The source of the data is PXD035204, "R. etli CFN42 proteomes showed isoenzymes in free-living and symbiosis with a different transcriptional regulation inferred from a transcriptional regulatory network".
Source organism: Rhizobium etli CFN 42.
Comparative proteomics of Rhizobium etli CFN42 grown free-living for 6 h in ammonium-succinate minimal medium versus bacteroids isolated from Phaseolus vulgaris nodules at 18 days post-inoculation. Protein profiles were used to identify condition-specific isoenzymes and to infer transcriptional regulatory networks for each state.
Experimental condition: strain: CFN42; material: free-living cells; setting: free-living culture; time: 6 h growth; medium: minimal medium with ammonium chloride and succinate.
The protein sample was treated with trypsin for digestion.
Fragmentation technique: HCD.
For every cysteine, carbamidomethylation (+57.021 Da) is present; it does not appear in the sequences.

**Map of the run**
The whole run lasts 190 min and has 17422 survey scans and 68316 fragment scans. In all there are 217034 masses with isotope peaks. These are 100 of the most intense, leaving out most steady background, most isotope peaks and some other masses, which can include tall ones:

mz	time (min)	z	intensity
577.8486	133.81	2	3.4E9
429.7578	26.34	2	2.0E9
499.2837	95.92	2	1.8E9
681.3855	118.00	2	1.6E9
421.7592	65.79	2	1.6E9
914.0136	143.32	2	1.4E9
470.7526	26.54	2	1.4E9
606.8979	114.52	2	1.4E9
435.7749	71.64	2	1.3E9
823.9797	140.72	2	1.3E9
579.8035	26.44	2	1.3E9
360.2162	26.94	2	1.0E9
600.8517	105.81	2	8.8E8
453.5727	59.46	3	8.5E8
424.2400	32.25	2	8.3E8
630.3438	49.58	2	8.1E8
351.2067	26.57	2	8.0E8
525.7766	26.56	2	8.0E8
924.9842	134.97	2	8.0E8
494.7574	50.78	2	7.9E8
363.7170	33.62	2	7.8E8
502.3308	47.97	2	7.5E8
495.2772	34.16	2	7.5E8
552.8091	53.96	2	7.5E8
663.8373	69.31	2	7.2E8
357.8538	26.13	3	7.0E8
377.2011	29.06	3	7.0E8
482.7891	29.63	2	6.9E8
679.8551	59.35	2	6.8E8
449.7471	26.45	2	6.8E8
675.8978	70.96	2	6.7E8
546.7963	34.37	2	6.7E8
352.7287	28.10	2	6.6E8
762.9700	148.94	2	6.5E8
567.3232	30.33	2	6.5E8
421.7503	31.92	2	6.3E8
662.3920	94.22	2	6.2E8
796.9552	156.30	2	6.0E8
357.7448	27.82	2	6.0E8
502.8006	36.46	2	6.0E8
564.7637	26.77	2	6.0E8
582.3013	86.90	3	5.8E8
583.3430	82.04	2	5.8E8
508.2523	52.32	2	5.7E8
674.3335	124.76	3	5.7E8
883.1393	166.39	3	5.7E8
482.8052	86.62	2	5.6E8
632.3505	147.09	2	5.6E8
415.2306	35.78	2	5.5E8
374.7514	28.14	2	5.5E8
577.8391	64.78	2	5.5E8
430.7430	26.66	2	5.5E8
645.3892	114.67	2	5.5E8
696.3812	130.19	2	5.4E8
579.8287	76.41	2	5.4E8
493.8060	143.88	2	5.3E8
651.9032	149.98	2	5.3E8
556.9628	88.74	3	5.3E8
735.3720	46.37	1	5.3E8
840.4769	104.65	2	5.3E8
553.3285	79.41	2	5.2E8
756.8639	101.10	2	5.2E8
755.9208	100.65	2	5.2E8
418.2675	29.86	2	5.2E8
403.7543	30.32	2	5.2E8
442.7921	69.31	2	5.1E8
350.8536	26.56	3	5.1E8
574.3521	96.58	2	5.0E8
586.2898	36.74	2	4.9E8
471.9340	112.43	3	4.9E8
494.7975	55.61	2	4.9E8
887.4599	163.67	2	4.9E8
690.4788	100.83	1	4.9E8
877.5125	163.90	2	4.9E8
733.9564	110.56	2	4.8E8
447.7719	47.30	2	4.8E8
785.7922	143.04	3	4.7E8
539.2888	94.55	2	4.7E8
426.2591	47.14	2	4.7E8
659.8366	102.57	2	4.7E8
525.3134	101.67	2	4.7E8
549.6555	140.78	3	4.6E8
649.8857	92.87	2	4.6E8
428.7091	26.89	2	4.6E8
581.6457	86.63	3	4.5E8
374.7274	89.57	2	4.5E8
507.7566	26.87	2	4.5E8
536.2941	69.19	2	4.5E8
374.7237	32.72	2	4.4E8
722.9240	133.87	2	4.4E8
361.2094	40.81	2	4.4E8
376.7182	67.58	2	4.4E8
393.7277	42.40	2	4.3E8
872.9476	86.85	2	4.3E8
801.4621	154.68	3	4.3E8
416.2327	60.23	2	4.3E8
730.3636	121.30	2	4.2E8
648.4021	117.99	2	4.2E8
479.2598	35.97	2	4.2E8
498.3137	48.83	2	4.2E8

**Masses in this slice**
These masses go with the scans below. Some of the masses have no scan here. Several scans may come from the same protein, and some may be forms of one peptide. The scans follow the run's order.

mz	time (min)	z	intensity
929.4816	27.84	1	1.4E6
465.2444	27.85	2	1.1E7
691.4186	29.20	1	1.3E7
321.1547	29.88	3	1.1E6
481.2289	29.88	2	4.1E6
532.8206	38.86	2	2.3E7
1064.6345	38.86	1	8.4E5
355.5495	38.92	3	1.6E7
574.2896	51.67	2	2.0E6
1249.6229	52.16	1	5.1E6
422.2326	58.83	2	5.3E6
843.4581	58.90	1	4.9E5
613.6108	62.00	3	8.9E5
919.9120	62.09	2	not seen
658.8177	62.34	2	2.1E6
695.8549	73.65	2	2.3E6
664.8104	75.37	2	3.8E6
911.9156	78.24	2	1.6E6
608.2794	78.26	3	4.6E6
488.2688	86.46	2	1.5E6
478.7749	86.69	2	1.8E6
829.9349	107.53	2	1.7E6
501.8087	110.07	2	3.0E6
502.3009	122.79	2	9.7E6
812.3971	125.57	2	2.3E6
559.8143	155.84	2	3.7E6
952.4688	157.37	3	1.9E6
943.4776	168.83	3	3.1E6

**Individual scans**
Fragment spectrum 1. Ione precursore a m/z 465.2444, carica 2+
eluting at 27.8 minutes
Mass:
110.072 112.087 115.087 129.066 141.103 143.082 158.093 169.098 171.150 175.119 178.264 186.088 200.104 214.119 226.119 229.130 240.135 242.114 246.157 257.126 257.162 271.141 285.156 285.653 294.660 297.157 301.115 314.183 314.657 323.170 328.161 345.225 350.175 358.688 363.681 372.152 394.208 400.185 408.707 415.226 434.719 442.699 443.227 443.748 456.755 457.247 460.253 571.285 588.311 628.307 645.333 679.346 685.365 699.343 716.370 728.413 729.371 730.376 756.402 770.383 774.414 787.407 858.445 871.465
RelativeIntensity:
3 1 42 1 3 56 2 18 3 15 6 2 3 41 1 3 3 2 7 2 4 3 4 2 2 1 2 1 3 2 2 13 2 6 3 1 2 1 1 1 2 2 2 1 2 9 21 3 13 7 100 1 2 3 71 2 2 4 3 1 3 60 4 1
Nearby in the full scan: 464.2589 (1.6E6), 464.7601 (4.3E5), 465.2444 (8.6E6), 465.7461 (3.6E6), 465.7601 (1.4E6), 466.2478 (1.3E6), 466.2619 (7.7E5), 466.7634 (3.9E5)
Peptide candidates:
1. AAAAGQDVAR | near certain
Protein: Precorrin-4 C11-methyltransferase protein (cobM, Q2JZY2)
Peak annotations: 175.119 [y1], 246.157 [y2], 345.225 [y3], 460.253 [y4], 588.311 [y5], 294.660 [y5++], 645.333 [y6], 323.170 [y6++], 716.370 [y7], 358.688 [y7++], 787.407 [y8], 394.208 [y8++], 858.445 [y9], 143.082 [b2], 214.119 [b3], 285.156 [b4], 158.093 [y1-NH3], 229.130 [y2-NH3], 443.227 [y4-NH3], 571.285 [y5-NH3], 285.653 [y5-H2O++], 628.307 [y6-NH3], 314.657 [y6-NH3++], 699.343 [y7-NH3], 350.175 [y7-NH3++], 770.383 [y8-NH3], 115.087 [a2], 257.162 [a4], 129.066 [int(AG)], 186.088 [int(GQ)], 200.104 [int(AAG)], 257.126 [int(AGQ)], 271.141 [int(AAAG)], 301.115 [int(GQD)], 328.161 [int(AAGQ)], 372.152 [int(AGQD)], 400.185 [int(GQDV)], 112.087 [Imm-R-NH3]

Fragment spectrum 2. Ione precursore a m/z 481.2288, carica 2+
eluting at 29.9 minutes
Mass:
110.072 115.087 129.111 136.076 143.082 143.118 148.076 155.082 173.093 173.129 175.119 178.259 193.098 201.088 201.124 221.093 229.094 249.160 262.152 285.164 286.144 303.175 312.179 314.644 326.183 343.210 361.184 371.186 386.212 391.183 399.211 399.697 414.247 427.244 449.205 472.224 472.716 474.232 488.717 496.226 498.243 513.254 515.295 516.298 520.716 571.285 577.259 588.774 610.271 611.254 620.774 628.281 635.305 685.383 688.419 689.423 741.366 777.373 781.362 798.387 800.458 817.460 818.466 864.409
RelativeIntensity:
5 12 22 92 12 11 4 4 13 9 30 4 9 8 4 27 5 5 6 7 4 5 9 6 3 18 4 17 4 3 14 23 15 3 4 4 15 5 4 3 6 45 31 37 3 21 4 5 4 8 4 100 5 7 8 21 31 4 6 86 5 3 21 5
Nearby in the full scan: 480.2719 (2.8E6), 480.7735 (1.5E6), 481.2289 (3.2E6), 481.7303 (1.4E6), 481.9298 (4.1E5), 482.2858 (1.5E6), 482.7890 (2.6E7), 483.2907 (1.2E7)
Peptide candidates:
1. YGIDNSHR | near certain
Protein: DNA polymerase III subunit epsilon (dnaQ, Q2KE97)
Peak annotations: 175.119 [y1], 312.179 [y2], 399.211 [y3], 513.254 [y4], 628.281 [y5], 314.644 [y5++], 741.366 [y6], 371.186 [y6++], 798.387 [y7], 399.697 [y7++], 221.093 [b2], 449.205 [b4], 496.226 [y4-NH3], 610.271 [y5-H2O], 611.254 [y5-NH3], 781.362 [y7-NH3], 391.183 [y7-NH3++], 193.098 [a2], 472.224 [precursor-H2O++], 472.716 [precursor-NH3++], 110.072 [Imm-H], 136.076 [Imm-Y]

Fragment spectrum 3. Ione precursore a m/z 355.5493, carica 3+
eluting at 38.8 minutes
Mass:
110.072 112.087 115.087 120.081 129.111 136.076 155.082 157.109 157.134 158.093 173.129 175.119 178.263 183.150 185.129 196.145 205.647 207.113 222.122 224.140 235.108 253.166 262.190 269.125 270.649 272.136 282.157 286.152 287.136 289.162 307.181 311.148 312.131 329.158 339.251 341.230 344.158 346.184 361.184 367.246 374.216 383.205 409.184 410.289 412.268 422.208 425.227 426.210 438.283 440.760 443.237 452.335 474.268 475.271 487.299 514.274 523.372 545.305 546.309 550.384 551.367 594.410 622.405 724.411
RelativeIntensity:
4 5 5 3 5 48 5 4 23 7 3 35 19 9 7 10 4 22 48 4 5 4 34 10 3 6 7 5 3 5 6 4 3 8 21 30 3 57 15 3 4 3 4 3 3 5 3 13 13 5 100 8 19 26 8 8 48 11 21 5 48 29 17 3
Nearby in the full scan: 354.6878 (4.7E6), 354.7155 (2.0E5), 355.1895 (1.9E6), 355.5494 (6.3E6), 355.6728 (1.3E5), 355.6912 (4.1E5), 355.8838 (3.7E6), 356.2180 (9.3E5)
Peptide candidates:
1. AIRPIAPGNR | near certain
Protein: Ketal pyruvate transferase protein (pssM, Q2K5A7)
Peak annotations: 175.119 [y1], 289.162 [y2], 346.184 [y3], 443.237 [y4], 222.122 [y4++], 514.274 [y5], 724.411 [y7], 440.760 [y8++], 185.129 [b2], 341.230 [b3], 438.283 [b4], 551.367 [b5], 622.405 [b6], 157.109 [y1-H2O], 158.093 [y1-NH3], 272.136 [y2-NH3], 329.158 [y3-NH3], 425.227 [y4-H2O], 426.210 [y4-NH3], 157.134 [a2], 410.289 [a4], 523.372 [a5], 594.410 [a6], 155.082 [int(PG)], 269.125 [int(PGN)], 367.246 [int(IRP)], 112.087 [Imm-R-NH3]

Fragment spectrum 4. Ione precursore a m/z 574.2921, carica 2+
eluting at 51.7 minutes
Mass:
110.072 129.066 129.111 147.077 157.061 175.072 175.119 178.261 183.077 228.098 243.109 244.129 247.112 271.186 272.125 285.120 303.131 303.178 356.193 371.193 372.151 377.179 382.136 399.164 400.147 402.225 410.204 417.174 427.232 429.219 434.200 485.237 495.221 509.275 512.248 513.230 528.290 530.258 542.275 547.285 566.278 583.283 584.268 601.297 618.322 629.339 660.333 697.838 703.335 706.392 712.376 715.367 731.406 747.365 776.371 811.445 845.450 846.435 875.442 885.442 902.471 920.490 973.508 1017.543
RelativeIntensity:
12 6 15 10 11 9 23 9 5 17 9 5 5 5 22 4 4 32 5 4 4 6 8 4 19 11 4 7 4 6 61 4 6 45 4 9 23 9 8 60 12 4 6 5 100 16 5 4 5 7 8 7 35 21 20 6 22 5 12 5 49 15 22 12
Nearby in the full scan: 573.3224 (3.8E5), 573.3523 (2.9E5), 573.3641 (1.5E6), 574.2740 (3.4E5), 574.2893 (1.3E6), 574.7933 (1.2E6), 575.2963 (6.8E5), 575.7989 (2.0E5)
Peptide candidates:
1. SSAGNLAIGSDR | near certain
Protein: Hypothetical conserved protein (RHE_PA00136, Q2K2M2)
Peak annotations: 175.119 [y1], 377.179 [y3], 434.200 [y4], 547.285 [y5], 618.322 [y6], 731.406 [y7], 845.450 [y8], 902.471 [y9], 973.508 [y10], 175.072 [b2], 303.131 [b4], 417.174 [b5], 530.258 [b6], 601.297 [b7], 885.442 [y9-NH3], 157.061 [b2-H2O], 228.098 [b3-H2O], 285.120 [b4-H2O], 399.164 [b5-H2O], 400.147 [b5-NH3], 512.248 [b6-H2O], 513.230 [b6-NH3], 583.283 [b7-H2O], 584.268 [b7-NH3], 147.077 [a2], 129.066 [int(AG)], 243.109 [int(AGN)], 356.193 [int(AGNL)]

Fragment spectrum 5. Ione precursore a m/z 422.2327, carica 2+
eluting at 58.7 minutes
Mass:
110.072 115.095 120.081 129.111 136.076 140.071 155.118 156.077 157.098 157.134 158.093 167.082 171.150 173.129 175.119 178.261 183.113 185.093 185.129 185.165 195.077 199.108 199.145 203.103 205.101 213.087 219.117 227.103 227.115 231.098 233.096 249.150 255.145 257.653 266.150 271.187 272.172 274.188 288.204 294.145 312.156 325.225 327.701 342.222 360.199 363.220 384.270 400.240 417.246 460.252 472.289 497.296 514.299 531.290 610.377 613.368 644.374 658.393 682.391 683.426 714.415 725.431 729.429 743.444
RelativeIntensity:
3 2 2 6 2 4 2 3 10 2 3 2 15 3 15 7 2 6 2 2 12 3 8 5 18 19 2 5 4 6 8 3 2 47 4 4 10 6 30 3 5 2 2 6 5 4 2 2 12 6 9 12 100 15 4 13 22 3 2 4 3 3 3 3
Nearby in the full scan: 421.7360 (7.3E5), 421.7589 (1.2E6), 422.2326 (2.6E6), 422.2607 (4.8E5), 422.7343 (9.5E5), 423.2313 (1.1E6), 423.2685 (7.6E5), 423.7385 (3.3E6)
Peptide candidates:
1. ETVPELR | near certain
Protein: Two-component response regulator protein (RHE_CH00629, Q2KCJ1)
Peak annotations: 175.119 [y1], 288.204 [y2], 417.246 [y3], 514.299 [y4], 257.653 [y4++], 613.368 [y5], 714.415 [y6], 231.098 [b2], 158.093 [y1-NH3], 213.087 [b2-H2O], 312.156 [b3-H2O], 203.103 [a2], 199.108 [int(PE-CO)], 227.103 [int(PE)]

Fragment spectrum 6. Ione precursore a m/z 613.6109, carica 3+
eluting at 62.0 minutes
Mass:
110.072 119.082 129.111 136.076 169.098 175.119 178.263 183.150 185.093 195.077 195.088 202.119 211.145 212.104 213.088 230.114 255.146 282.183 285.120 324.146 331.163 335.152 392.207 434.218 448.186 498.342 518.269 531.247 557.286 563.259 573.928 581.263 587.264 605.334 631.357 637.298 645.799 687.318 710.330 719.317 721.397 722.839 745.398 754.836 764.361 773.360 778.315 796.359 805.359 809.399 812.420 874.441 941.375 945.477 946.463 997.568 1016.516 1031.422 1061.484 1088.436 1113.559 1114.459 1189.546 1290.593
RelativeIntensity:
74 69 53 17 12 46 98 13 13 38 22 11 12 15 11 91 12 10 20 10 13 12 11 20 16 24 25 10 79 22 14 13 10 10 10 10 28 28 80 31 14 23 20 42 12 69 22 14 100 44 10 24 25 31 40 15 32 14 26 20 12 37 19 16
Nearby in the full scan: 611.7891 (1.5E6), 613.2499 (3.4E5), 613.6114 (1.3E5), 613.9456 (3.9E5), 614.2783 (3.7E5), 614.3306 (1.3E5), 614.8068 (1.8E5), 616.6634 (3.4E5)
Peptide candidates:
1. TQTAM[+15.9949]TQDHVFEVCR | near certain
Protein: Probable oxidoreductase protein (RHE_PB00155, Q2K281)
Peak annotations: 175.119 [y1], 335.152 [y2], 434.218 [y3], 563.259 [y4], 710.330 [y5], 809.399 [y6], 946.463 [y7], 1061.484 [y8], 531.247 [y8++], 1189.546 [y9], 1290.593 [y10], 645.799 [y10++], 719.317 [y11++], 754.836 [y12++], 805.359 [y13++], 230.114 [b2], 331.163 [b3], 687.318 [y11-CH4SO++], 722.839 [y12-CH4SO++], 773.360 [y13-CH4SO++], 796.359 [y13-H2O++], 212.104 [b2-H2O], 213.088 [b2-NH3], 202.119 [a2], 448.186 [int(QTAM[+15.9949])], 110.072 [Imm-H]

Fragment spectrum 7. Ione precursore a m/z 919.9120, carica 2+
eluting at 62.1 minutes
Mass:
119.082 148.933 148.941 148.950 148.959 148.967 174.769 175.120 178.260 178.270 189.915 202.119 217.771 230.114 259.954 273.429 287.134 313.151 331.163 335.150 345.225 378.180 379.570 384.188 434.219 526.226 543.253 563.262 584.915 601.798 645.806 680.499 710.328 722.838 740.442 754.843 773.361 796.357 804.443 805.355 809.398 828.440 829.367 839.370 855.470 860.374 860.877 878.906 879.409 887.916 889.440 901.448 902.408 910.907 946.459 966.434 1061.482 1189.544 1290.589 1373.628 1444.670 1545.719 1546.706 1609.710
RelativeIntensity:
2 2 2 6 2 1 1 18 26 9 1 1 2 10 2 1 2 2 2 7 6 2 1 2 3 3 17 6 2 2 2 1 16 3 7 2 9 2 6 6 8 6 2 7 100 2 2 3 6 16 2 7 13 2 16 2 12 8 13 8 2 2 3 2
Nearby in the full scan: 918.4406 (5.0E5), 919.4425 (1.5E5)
The same neutral mass as scan 6, at another charge and at about the same time. Recurring here: that scan's y6, y7, y8, y9, y10, y10++, y12++ and y13++.
Peptide candidates:
1. TQTAM[+15.9949]TQDHVFEVCR | near certain
Protein: Probable oxidoreductase protein (RHE_PB00155, Q2K281)
Peak annotations: 175.120 [y1], 335.150 [y2], 434.219 [y3], 563.262 [y4], 710.328 [y5], 809.398 [y6], 946.459 [y7], 1061.482 [y8], 1189.544 [y9], 1290.589 [y10], 645.806 [y10++], 754.843 [y12++], 1609.710 [y13], 805.355 [y13++], 230.114 [b2], 331.163 [b3], 1373.628 [y11-CH4SO], 1444.670 [y12-CH4SO], 722.838 [y12-CH4SO++], 1545.719 [y13-CH4SO], 773.361 [y13-CH4SO++], 796.357 [y13-H2O++], 860.877 [y14-NH3++], 313.151 [b3-H2O], 384.188 [b4-H2O], 829.367 [b8-CH4SO], 966.434 [b9-CH4SO], 202.119 [a2], 887.916 [precursor-CH4SO++], 910.907 [precursor-H2O++]

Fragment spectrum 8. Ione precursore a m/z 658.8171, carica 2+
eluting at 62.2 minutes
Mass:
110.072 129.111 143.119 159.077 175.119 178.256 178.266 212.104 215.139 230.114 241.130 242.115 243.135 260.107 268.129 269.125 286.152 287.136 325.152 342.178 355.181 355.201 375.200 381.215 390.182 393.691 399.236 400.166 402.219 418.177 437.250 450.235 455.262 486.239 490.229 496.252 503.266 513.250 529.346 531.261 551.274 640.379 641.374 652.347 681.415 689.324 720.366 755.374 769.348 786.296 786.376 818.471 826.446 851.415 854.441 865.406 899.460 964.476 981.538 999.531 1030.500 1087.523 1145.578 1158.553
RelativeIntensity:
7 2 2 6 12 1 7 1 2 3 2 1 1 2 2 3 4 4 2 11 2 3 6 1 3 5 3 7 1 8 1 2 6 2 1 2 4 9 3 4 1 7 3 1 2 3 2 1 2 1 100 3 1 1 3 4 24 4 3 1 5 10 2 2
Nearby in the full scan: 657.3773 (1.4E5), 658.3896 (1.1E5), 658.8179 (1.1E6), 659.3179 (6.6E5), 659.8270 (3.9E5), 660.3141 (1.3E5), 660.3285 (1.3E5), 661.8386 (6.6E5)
Peptide candidates:
1. TGAGMLPAQDAER | near certain
Protein: Hypothetical conserved protein (RHE_PD00014, Q8KKU1)
Peak annotations: 175.119 [y1], 375.200 [y3], 490.229 [y4], 689.324 [y6], 786.376 [y7], 393.691 [y7++], 899.460 [y8], 450.235 [y8++], 1030.500 [y9], 1087.523 [y10], 1158.553 [y11], 159.077 [b2], 230.114 [b3], 287.136 [b4], 418.177 [b5], 531.261 [b6], 286.152 [y2-H2O], 769.348 [y7-NH3], 212.104 [b3-H2O], 269.125 [b4-H2O], 400.166 [b5-H2O], 513.250 [b6-H2O], 390.182 [a5], 503.266 [a6], 260.107 [int(AGM)]

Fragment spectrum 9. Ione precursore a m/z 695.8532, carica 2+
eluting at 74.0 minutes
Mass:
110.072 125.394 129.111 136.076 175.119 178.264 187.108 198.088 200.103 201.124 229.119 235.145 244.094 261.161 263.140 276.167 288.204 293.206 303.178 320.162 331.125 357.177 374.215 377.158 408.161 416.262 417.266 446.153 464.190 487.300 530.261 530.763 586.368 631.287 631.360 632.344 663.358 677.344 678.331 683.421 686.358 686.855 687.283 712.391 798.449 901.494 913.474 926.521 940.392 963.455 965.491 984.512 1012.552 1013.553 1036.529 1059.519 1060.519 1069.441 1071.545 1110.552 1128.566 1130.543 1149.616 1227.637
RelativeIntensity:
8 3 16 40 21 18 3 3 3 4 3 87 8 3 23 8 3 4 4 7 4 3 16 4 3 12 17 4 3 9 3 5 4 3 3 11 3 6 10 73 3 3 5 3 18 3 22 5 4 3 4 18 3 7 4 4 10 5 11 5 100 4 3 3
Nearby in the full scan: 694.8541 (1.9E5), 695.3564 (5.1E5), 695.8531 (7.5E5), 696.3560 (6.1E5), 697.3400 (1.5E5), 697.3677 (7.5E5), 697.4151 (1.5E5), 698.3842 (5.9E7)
Peptide candidates:
1. YVGSADDPVIAQR | near certain
Protein: Hypothetical conserved protein (RHE_PD00014, Q8KKU1)
Peak annotations: 175.119 [y1], 303.178 [y2], 374.215 [y3], 487.300 [y4], 586.368 [y5], 683.421 [y6], 798.449 [y7], 913.474 [y8], 984.512 [y9], 1071.545 [y10], 1128.566 [y11], 1227.637 [y12], 263.140 [b2], 320.162 [b3], 1110.552 [y11-H2O], 235.145 [a2], 686.855 [precursor-H2O++], 200.103 [int(AQ)], 331.125 [int(GSAD)], 136.076 [Imm-Y]

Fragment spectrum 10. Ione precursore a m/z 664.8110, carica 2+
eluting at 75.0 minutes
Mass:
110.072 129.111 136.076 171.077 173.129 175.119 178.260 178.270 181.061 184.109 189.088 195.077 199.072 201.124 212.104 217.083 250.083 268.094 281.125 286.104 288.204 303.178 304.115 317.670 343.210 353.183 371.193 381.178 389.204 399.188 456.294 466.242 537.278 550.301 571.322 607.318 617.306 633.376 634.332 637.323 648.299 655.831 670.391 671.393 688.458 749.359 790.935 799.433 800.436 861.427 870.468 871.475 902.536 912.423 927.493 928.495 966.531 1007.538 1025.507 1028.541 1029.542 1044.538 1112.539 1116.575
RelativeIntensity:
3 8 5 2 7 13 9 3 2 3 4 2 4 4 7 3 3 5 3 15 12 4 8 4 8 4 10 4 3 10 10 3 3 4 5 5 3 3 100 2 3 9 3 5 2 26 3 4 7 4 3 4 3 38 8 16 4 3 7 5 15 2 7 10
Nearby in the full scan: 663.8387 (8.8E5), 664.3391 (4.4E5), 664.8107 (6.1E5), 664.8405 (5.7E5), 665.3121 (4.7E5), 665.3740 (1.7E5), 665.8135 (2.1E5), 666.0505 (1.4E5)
Peptide candidates:
1. ESSLYDPAYQR | near certain
Protein: Precorrin-4 C11-methyltransferase protein (cobM, Q2JZY2)
Peak annotations: 175.119 [y1], 303.178 [y2], 466.242 [y3], 537.278 [y4], 634.332 [y5], 317.670 [y5++], 749.359 [y6], 912.423 [y7], 1025.507 [y8], 1112.539 [y9], 217.083 [b2], 304.115 [b3], 617.306 [y5-NH3], 199.072 [b2-H2O], 286.104 [b3-H2O], 399.188 [b4-H2O], 189.088 [a2], 173.129 [int(SL-CO)], 201.124 [int(SL)], 136.076 [Imm-Y]
Probable co-eluting peptide: NPSTGAEVDIPAR (2+), giving 212.104 [b2], 343.210 [y3], 456.294 [y4], 571.322 [y5], 670.391 [y6], 799.433 [y7], 870.468 [y8], 927.493 [y9], 1028.541 [y10]

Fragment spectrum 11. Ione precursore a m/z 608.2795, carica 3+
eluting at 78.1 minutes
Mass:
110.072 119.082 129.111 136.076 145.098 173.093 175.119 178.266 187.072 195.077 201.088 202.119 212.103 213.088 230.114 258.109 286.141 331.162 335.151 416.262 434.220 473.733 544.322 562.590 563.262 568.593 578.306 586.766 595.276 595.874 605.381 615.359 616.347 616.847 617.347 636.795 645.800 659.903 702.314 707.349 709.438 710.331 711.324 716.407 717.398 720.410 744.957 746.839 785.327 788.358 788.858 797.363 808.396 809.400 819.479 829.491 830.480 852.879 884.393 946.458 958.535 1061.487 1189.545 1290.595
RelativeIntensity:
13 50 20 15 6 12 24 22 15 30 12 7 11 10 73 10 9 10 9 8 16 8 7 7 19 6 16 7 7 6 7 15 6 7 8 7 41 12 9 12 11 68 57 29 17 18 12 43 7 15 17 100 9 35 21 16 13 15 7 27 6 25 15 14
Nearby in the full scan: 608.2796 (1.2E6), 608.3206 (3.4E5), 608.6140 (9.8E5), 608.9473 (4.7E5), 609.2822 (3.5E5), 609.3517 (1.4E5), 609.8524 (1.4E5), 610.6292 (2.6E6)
Against scan 7, the neutral mass is about 15.99 Da lighter. Shared peaks include that scan's y4, y5, y6, y7, y8, y9, y10 and y10++. Shifted by that mass, divided by the ion's charge: scan 7's y12++ to 746.839, y13++ to 797.363.
Peptide candidates:
1. TQTAMTQDHVFEVCR | near certain
Protein: Probable oxidoreductase protein (RHE_PB00155, Q2K281)
Peak annotations: 175.119 [y1], 335.151 [y2], 434.220 [y3], 563.262 [y4], 710.331 [y5], 809.400 [y6], 946.458 [y7], 473.733 [y7++], 1061.487 [y8], 1189.545 [y9], 595.276 [y9++], 1290.595 [y10], 645.800 [y10++], 711.324 [y11++], 746.839 [y12++], 797.363 [y13++], 230.114 [b2], 331.162 [b3], 586.766 [y9-NH3++], 636.795 [y10-H2O++], 702.314 [y11-H2O++], 788.358 [y13-H2O++], 852.879 [y14-NH3++], 212.103 [b2-H2O], 213.088 [b2-NH3], 202.119 [a2], 145.098 [int(TA-CO)], 173.093 [int(TA)], 110.072 [Imm-H], 788.858 [y13-H2O++ 13C]

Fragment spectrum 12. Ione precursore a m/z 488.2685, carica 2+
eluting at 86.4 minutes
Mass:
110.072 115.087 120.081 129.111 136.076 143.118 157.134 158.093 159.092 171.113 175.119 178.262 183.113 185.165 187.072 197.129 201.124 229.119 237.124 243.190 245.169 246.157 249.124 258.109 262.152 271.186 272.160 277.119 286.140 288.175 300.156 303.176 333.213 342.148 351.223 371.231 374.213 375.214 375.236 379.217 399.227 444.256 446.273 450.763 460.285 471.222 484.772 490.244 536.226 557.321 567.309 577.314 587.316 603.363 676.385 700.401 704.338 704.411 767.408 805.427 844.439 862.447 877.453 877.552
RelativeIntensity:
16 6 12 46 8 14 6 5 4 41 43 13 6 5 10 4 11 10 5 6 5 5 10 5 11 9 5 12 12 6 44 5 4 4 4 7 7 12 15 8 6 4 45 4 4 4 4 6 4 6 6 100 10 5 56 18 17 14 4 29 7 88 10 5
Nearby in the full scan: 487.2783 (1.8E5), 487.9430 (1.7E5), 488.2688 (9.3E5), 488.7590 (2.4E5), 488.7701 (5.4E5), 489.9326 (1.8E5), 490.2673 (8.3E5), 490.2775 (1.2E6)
Peptide candidates:
1. LGEVMALSR | likely
2. IGEVMALSR | long shot
Mass alone cannot separate the I and L versions.
Protein: Hemin transport system, degrading protein (hmuS, Q2K554)
Peak annotations for the leading candidate: 175.119 [y1], 262.152 [y2], 375.236 [y3], 446.273 [y4], 577.314 [y5], 676.385 [y6], 805.427 [y7], 862.447 [y8], 171.113 [b2], 300.156 [b3], 399.227 [b4], 158.093 [y1-NH3], 844.439 [y8-H2O], 143.118 [a2], 272.160 [a3], 371.231 [a4], 183.113 [int(LS-H2O)], 187.072 [int(GE)], 201.124 [int(LS)], 229.119 [int(EV)], 286.140 [int(GEV)]

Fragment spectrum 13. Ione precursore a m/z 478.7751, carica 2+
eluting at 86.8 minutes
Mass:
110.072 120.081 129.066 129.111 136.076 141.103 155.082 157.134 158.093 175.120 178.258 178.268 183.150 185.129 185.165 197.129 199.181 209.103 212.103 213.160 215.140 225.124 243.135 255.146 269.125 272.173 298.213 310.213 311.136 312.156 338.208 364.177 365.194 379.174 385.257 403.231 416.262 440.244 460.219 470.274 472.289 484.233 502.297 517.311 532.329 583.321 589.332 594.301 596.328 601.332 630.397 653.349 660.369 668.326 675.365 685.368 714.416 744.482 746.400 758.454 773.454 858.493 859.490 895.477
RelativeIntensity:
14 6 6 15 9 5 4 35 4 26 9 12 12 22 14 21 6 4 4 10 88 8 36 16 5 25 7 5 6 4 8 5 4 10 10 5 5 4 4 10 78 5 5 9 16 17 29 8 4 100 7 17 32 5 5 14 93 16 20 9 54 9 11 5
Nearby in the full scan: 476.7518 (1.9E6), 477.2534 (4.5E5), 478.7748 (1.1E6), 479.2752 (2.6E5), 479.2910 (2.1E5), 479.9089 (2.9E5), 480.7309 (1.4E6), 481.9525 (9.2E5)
Peptide candidates:
1. EIIESLPR | near certain
Protein: Hemin transport system, degrading protein (hmuS, Q2K554)
Peak annotations: 175.120 [y1], 272.173 [y2], 385.257 [y3], 472.289 [y4], 601.332 [y5], 714.416 [y6], 243.135 [b2], 158.093 [y1-NH3], 255.146 [y2-NH3], 583.321 [y5-H2O], 225.124 [b2-H2O], 338.208 [b3-H2O], 215.140 [a2]

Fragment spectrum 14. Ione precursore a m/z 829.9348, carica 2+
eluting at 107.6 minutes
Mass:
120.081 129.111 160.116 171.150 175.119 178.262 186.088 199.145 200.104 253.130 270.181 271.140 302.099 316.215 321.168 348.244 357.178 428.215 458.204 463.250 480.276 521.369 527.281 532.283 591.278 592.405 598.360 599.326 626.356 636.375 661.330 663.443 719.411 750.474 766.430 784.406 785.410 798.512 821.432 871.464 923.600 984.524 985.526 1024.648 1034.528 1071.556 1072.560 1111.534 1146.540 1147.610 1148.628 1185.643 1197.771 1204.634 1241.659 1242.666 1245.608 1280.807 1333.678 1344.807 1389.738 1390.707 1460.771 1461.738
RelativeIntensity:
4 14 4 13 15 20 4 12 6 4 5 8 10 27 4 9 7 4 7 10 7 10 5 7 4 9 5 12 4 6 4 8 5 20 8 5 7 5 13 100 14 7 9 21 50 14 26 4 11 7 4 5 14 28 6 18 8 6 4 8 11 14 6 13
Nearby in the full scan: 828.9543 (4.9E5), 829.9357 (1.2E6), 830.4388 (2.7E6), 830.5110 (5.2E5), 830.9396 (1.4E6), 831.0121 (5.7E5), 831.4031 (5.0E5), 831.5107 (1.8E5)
Peptide candidates:
1. QAAFGLSISGQPGQAAR | very likely
Protein: DNA polymerase III subunit epsilon (dnaQ, Q2KE97)
Peak annotations: 175.119 [y1], 599.326 [y6], 784.406 [y8], 984.524 [y10], 1071.556 [y11], 1241.659 [y13], 200.104 [b2], 271.140 [b3], 527.281 [y11-H2O++], 253.130 [b3-H2O], 458.204 [b5-NH3], 120.081 [Imm-F], 985.526 [y10 13C]

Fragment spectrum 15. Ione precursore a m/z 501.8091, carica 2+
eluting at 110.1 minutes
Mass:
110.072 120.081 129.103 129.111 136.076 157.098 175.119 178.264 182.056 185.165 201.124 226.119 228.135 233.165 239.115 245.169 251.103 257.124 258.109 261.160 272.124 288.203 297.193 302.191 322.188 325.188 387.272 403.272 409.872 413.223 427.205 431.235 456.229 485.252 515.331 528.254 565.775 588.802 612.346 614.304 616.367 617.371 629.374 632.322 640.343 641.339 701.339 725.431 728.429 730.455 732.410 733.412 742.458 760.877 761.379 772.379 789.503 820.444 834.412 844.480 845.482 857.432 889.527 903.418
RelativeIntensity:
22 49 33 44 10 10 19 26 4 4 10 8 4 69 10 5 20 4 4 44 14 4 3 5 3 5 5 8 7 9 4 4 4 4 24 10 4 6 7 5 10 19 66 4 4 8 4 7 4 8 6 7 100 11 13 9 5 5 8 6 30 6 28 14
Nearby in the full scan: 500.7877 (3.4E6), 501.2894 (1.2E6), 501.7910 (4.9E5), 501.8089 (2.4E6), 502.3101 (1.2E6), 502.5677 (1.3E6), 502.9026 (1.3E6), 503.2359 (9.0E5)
Peptide candidates:
1. IFINGAVLR | near certain
Protein: Probable flagellum biosynthesis repressor protein FlbT (flbT, Q2KCD7)
Peak annotations: 175.119 [y1], 288.203 [y2], 387.272 [y3], 515.331 [y5], 629.374 [y6], 742.458 [y7], 889.527 [y8], 261.160 [b2], 612.346 [y6-NH3], 725.431 [y7-NH3], 233.165 [a2], 228.135 [int(IN)], 120.081 [Imm-F]
Probable co-eluting peptide: DYPGAVMMITHDR (3+), giving 427.205 [y3], 528.254 [y4], 641.339 [y5], 772.379 [y6], 903.418 [y7]

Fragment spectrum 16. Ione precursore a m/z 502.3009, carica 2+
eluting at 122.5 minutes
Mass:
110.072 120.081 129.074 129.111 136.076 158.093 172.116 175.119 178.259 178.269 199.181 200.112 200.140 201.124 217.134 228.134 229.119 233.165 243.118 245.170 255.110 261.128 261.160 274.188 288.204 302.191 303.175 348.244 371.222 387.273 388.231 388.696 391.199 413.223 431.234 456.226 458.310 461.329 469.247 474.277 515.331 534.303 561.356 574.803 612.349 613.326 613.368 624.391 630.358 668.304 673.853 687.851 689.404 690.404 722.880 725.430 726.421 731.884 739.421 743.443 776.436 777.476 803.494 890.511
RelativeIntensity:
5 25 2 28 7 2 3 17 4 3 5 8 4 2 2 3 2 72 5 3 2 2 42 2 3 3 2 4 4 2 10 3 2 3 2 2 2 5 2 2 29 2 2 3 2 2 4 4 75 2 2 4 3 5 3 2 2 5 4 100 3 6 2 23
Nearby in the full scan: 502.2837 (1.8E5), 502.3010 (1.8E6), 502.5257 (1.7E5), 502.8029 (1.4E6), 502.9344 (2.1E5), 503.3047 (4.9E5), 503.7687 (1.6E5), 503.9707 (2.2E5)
Compared with scan 15, this peptide measures about 0.98 Da heavier. Recurring here: scan 15's b2, y1, y2, y3 and y5. Shifted by that mass: that scan's y6 to 630.358, y7 to 743.443, y8 to 890.511.
Peptide candidates:
1. IFIN[+0.9840]GAVLR | near certain
Protein: Probable flagellum biosynthesis repressor protein FlbT (flbT, Q2KCD7)
Peak annotations: 175.119 [y1], 288.204 [y2], 387.273 [y3], 458.310 [y4], 515.331 [y5], 630.358 [y6], 743.443 [y7], 890.511 [y8], 261.160 [b2], 158.093 [y1-NH3], 726.421 [y7-NH3], 233.165 [a2], 201.124 [int(IN[+0.9840]-CO)], 228.134 [int(GAV)], 229.119 [int(IN[+0.9840])], 120.081 [Imm-F]

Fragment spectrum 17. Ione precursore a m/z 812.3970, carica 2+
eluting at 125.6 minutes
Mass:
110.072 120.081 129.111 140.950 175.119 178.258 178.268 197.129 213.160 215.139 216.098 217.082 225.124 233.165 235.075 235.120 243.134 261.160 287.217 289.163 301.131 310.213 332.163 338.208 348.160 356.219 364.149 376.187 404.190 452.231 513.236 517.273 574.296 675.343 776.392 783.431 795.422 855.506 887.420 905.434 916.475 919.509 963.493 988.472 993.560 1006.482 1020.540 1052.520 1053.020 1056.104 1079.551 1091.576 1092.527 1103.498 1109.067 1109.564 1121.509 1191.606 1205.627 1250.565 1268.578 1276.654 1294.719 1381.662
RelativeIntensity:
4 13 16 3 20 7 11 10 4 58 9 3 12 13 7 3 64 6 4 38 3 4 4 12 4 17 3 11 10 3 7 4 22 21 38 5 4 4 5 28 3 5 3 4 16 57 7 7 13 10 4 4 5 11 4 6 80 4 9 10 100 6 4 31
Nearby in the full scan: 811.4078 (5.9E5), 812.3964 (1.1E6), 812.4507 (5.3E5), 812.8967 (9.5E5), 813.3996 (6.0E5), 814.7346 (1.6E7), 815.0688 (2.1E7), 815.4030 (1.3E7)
Peptide candidates:
1. EIIFDTETTGLDNR | near certain
Protein: DNA polymerase III subunit epsilon (dnaQ, Q2KE97)
Peak annotations: 175.119 [y1], 289.163 [y2], 404.190 [y3], 517.273 [y4], 574.296 [y5], 675.343 [y6], 776.392 [y7], 905.434 [y8], 1006.482 [y9], 1121.509 [y10], 1268.578 [y11], 1381.662 [y12], 243.134 [b2], 356.219 [b3], 887.420 [y8-H2O], 988.472 [y9-H2O], 1103.498 [y10-H2O], 1250.565 [y11-H2O], 225.124 [b2-H2O], 338.208 [b3-H2O], 215.139 [a2], 217.082 [int(DT)], 233.165 [int(IF-CO)], 261.160 [int(IF)], 364.149 [int(FDT)], 376.187 [int(IFD)], 120.081 [Imm-F]

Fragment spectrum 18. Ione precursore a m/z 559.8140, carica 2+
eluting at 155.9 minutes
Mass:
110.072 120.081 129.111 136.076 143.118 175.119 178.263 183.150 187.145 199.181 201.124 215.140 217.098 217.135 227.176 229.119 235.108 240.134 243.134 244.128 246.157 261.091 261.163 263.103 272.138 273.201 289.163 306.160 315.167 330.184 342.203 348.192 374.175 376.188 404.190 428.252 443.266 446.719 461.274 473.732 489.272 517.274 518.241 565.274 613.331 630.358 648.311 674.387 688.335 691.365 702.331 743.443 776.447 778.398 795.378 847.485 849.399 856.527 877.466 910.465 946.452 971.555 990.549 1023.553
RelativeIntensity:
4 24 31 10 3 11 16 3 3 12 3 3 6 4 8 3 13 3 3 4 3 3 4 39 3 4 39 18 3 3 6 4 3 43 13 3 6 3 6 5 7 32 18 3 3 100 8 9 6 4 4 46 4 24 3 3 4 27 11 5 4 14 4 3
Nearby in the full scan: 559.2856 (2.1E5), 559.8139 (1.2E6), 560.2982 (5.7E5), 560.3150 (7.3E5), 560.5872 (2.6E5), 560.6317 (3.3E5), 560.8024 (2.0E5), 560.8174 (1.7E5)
Peptide candidates:
1. FDLILLDNR | near certain
Protein: Two-component response regulator protein (RHE_CH00629, Q2KCJ1)
Peak annotations: 175.119 [y1], 289.163 [y2], 404.190 [y3], 517.274 [y4], 630.358 [y5], 743.443 [y6], 856.527 [y7], 971.555 [y8], 263.103 [b2], 376.188 [b3], 489.272 [b4], 272.138 [y2-NH3], 613.331 [y5-NH3], 235.108 [a2], 348.192 [a3], 461.274 [a4], 199.181 [int(LI-CO)], 201.124 [int(DL-CO)], 227.176 [int(LI)], 229.119 [int(DL)], 342.203 [int(DLI)], 120.081 [Imm-F]

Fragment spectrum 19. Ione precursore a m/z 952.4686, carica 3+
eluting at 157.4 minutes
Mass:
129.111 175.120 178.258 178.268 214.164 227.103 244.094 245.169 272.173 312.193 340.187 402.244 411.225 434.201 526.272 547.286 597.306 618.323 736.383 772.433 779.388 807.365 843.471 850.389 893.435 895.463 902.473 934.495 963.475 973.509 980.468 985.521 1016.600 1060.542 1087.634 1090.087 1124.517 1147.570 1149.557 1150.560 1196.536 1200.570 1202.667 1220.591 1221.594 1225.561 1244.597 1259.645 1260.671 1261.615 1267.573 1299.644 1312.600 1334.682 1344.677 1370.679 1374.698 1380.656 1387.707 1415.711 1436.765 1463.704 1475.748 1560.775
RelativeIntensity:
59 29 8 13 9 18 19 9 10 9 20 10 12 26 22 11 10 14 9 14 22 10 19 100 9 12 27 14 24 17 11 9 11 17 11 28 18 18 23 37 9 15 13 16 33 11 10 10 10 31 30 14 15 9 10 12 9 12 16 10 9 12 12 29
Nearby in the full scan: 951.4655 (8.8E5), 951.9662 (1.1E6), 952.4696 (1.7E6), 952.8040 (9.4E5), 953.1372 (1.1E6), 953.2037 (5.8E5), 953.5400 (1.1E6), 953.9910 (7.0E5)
Against scan 4, the neutral mass is about 1707.81 Da heavier. Recurring here: scan 4's y1, y4, y5, y6, y9 and y10.
Peptide candidates:
1. HALWDLNSDSGAITLNSSAGNLAIGSDR | near certain
Protein: Hypothetical conserved protein (RHE_PA00136, Q2K2M2)
Peak annotations: 175.120 [y1], 434.201 [y4], 547.286 [y5], 618.323 [y6], 902.473 [y9], 973.509 [y10], 1060.542 [y11], 1147.570 [y12], 1261.615 [y13], 1374.698 [y14], 1475.748 [y15], 736.383 [b6], 1196.536 [b11], 1267.573 [b12], 1380.656 [b13], 1244.597 [y13-NH3], 1463.704 [b14-H2O]

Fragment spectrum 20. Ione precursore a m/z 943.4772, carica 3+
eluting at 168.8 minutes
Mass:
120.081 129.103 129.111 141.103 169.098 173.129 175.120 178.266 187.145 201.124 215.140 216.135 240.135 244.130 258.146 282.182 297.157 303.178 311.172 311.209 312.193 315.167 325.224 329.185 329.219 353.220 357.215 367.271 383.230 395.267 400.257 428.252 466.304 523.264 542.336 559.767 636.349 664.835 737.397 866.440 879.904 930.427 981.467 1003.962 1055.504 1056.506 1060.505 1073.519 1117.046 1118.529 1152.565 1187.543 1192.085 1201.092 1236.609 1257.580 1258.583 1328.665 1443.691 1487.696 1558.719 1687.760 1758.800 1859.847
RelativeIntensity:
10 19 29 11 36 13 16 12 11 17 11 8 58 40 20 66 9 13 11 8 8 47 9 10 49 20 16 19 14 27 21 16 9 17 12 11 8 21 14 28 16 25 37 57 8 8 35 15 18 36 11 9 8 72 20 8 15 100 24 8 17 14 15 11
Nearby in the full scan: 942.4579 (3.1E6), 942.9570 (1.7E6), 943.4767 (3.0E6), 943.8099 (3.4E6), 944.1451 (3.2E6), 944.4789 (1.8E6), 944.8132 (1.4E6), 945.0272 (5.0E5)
Peptide candidates:
1. LSGVAPALIFTAEDDPLHDETLGYGAR | toss-up
2. LSGVAPALIFTAEDDPLHDETIGYGAR | toss-up
Mass alone cannot separate the I and L versions.
Protein: Esterase protein (RHE_CH03350, Q2K4X3)
Peak annotations for the leading candidate: 175.120 [y1], 303.178 [y3], 523.264 [y5], 636.349 [y6], 737.397 [y7], 866.440 [y8], 981.467 [y9], 1118.529 [y10], 559.767 [y10++], 1328.665 [y12], 664.835 [y12++], 1443.691 [y13], 1558.719 [y14], 1687.760 [y15], 1758.800 [y16], 879.904 [y16++], 1859.847 [y17], 930.427 [y17++], 1003.962 [y18++], 1060.505 [y19++], 1117.046 [y20++], 1152.565 [y21++], 1201.092 [y22++], 1236.609 [y23++], 201.124 [b2], 258.146 [b3], 357.215 [b4], 428.252 [b5], 1192.085 [y22-H2O++], 240.135 [b3-H2O], 173.129 [a2], 329.219 [a4], 400.257 [a5], 141.103 [int(AP-CO)], 169.098 [int(AP)], 187.145 [int(TL-CO)], 215.140 [int(TL)], 244.130 [int(SGV)], 282.182 [int(PAL)], 315.167 [int(SGVA)], 353.220 [int(APAL)], 395.267 [int(PALI)], 542.336 [int(PALIF)], 120.081 [Imm-F]

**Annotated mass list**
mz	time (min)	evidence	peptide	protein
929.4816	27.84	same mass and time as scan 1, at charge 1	AAAAGQDVAR	cobM
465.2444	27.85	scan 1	AAAAGQDVAR	cobM
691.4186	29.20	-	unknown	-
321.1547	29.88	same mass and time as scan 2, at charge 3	YGIDNSHR	dnaQ
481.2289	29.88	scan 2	YGIDNSHR	dnaQ
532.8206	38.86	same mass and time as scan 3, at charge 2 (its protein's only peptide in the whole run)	AIRPIAPGNR	pssM (rests on one peptide)
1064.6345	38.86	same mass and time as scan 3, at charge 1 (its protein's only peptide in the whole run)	AIRPIAPGNR	pssM (rests on one peptide)
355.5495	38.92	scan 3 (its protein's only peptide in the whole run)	AIRPIAPGNR	pssM (rests on one peptide)
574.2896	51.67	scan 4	SSAGNLAIGSDR	Hypothetical conserved protein (Q2K2M2)
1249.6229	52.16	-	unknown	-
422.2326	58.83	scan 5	ETVPELR	Two-component response regulator protein (Q2KCJ1)
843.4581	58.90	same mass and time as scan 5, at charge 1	ETVPELR	Two-component response regulator protein (Q2KCJ1)
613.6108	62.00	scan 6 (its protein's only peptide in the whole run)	TQTAM[+15.9949]TQDHVFEVCR	Probable oxidoreductase protein (Q2K281) (rests on one peptide)
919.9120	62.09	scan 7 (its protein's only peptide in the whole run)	TQTAM[+15.9949]TQDHVFEVCR	Probable oxidoreductase protein (Q2K281) (rests on one peptide)
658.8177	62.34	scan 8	TGAGMLPAQDAER	Hypothetical conserved protein (Q8KKU1)
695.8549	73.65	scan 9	YVGSADDPVIAQR	Hypothetical conserved protein (Q8KKU1)
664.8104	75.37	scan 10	ESSLYDPAYQR	cobM
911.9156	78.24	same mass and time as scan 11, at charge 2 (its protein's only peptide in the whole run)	TQTAMTQDHVFEVCR	Probable oxidoreductase protein (Q2K281) (rests on one peptide)
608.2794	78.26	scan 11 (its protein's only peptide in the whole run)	TQTAMTQDHVFEVCR	Probable oxidoreductase protein (Q2K281) (rests on one peptide)
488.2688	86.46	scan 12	LGEVMALSR (I or L uncertain)	hmuS
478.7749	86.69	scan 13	EIIESLPR	hmuS
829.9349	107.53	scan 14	QAAFGLSISGQPGQAAR	dnaQ
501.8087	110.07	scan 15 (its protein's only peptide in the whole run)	IFINGAVLR	flbT (rests on one peptide)
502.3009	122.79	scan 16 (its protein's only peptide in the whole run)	IFIN[+0.9840]GAVLR	flbT (rests on one peptide)
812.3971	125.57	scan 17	EIIFDTETTGLDNR	dnaQ
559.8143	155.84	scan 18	FDLILLDNR	Two-component response regulator protein (Q2KCJ1)
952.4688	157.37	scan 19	HALWDLNSDSGAITLNSSAGNLAIGSDR	Hypothetical conserved protein (Q2K2M2)
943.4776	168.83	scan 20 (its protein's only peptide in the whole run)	LSGVAPALIFTAEDDPLHDETLGYGAR (I or L uncertain)	Esterase protein (Q2K4X3) (rests on one peptide)

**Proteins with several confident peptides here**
- Scans 1 and 10: 2 peptides of Precorrin-4 C11-methyltransferase protein (cobM, Q2JZY2). These scans cover residues 69-78 and 236-246 of its 252 residues.
- Scans 2, 14 and 17: 3 peptides of DNA polymerase III subunit epsilon (dnaQ, Q2KE97). These scans cover residues 3-16, 140-147 and 171-187 of its 240 residues.
- Scans 4 and 19: 2 peptides of Hypothetical conserved protein (RHE_PA00136, Q2K2M2). These scans cover residues 39-66 of its 150 residues.
- Scans 5 and 18: 2 peptides of Two-component response regulator protein (RHE_CH00629, Q2KCJ1). These scans cover residues 58-66 and 75-81 of its 145 residues.
- Scans 8 and 9: 2 peptides of Hypothetical conserved protein (RHE_PD00014, Q8KKU1). These scans cover residues 60-72 and 330-342 of its 364 residues.
- Scans 12 and 13: 2 peptides of Hemin transport system, degrading protein (hmuS, Q2K554). These scans cover residues 64-72 and 336-343 of its 349 residues.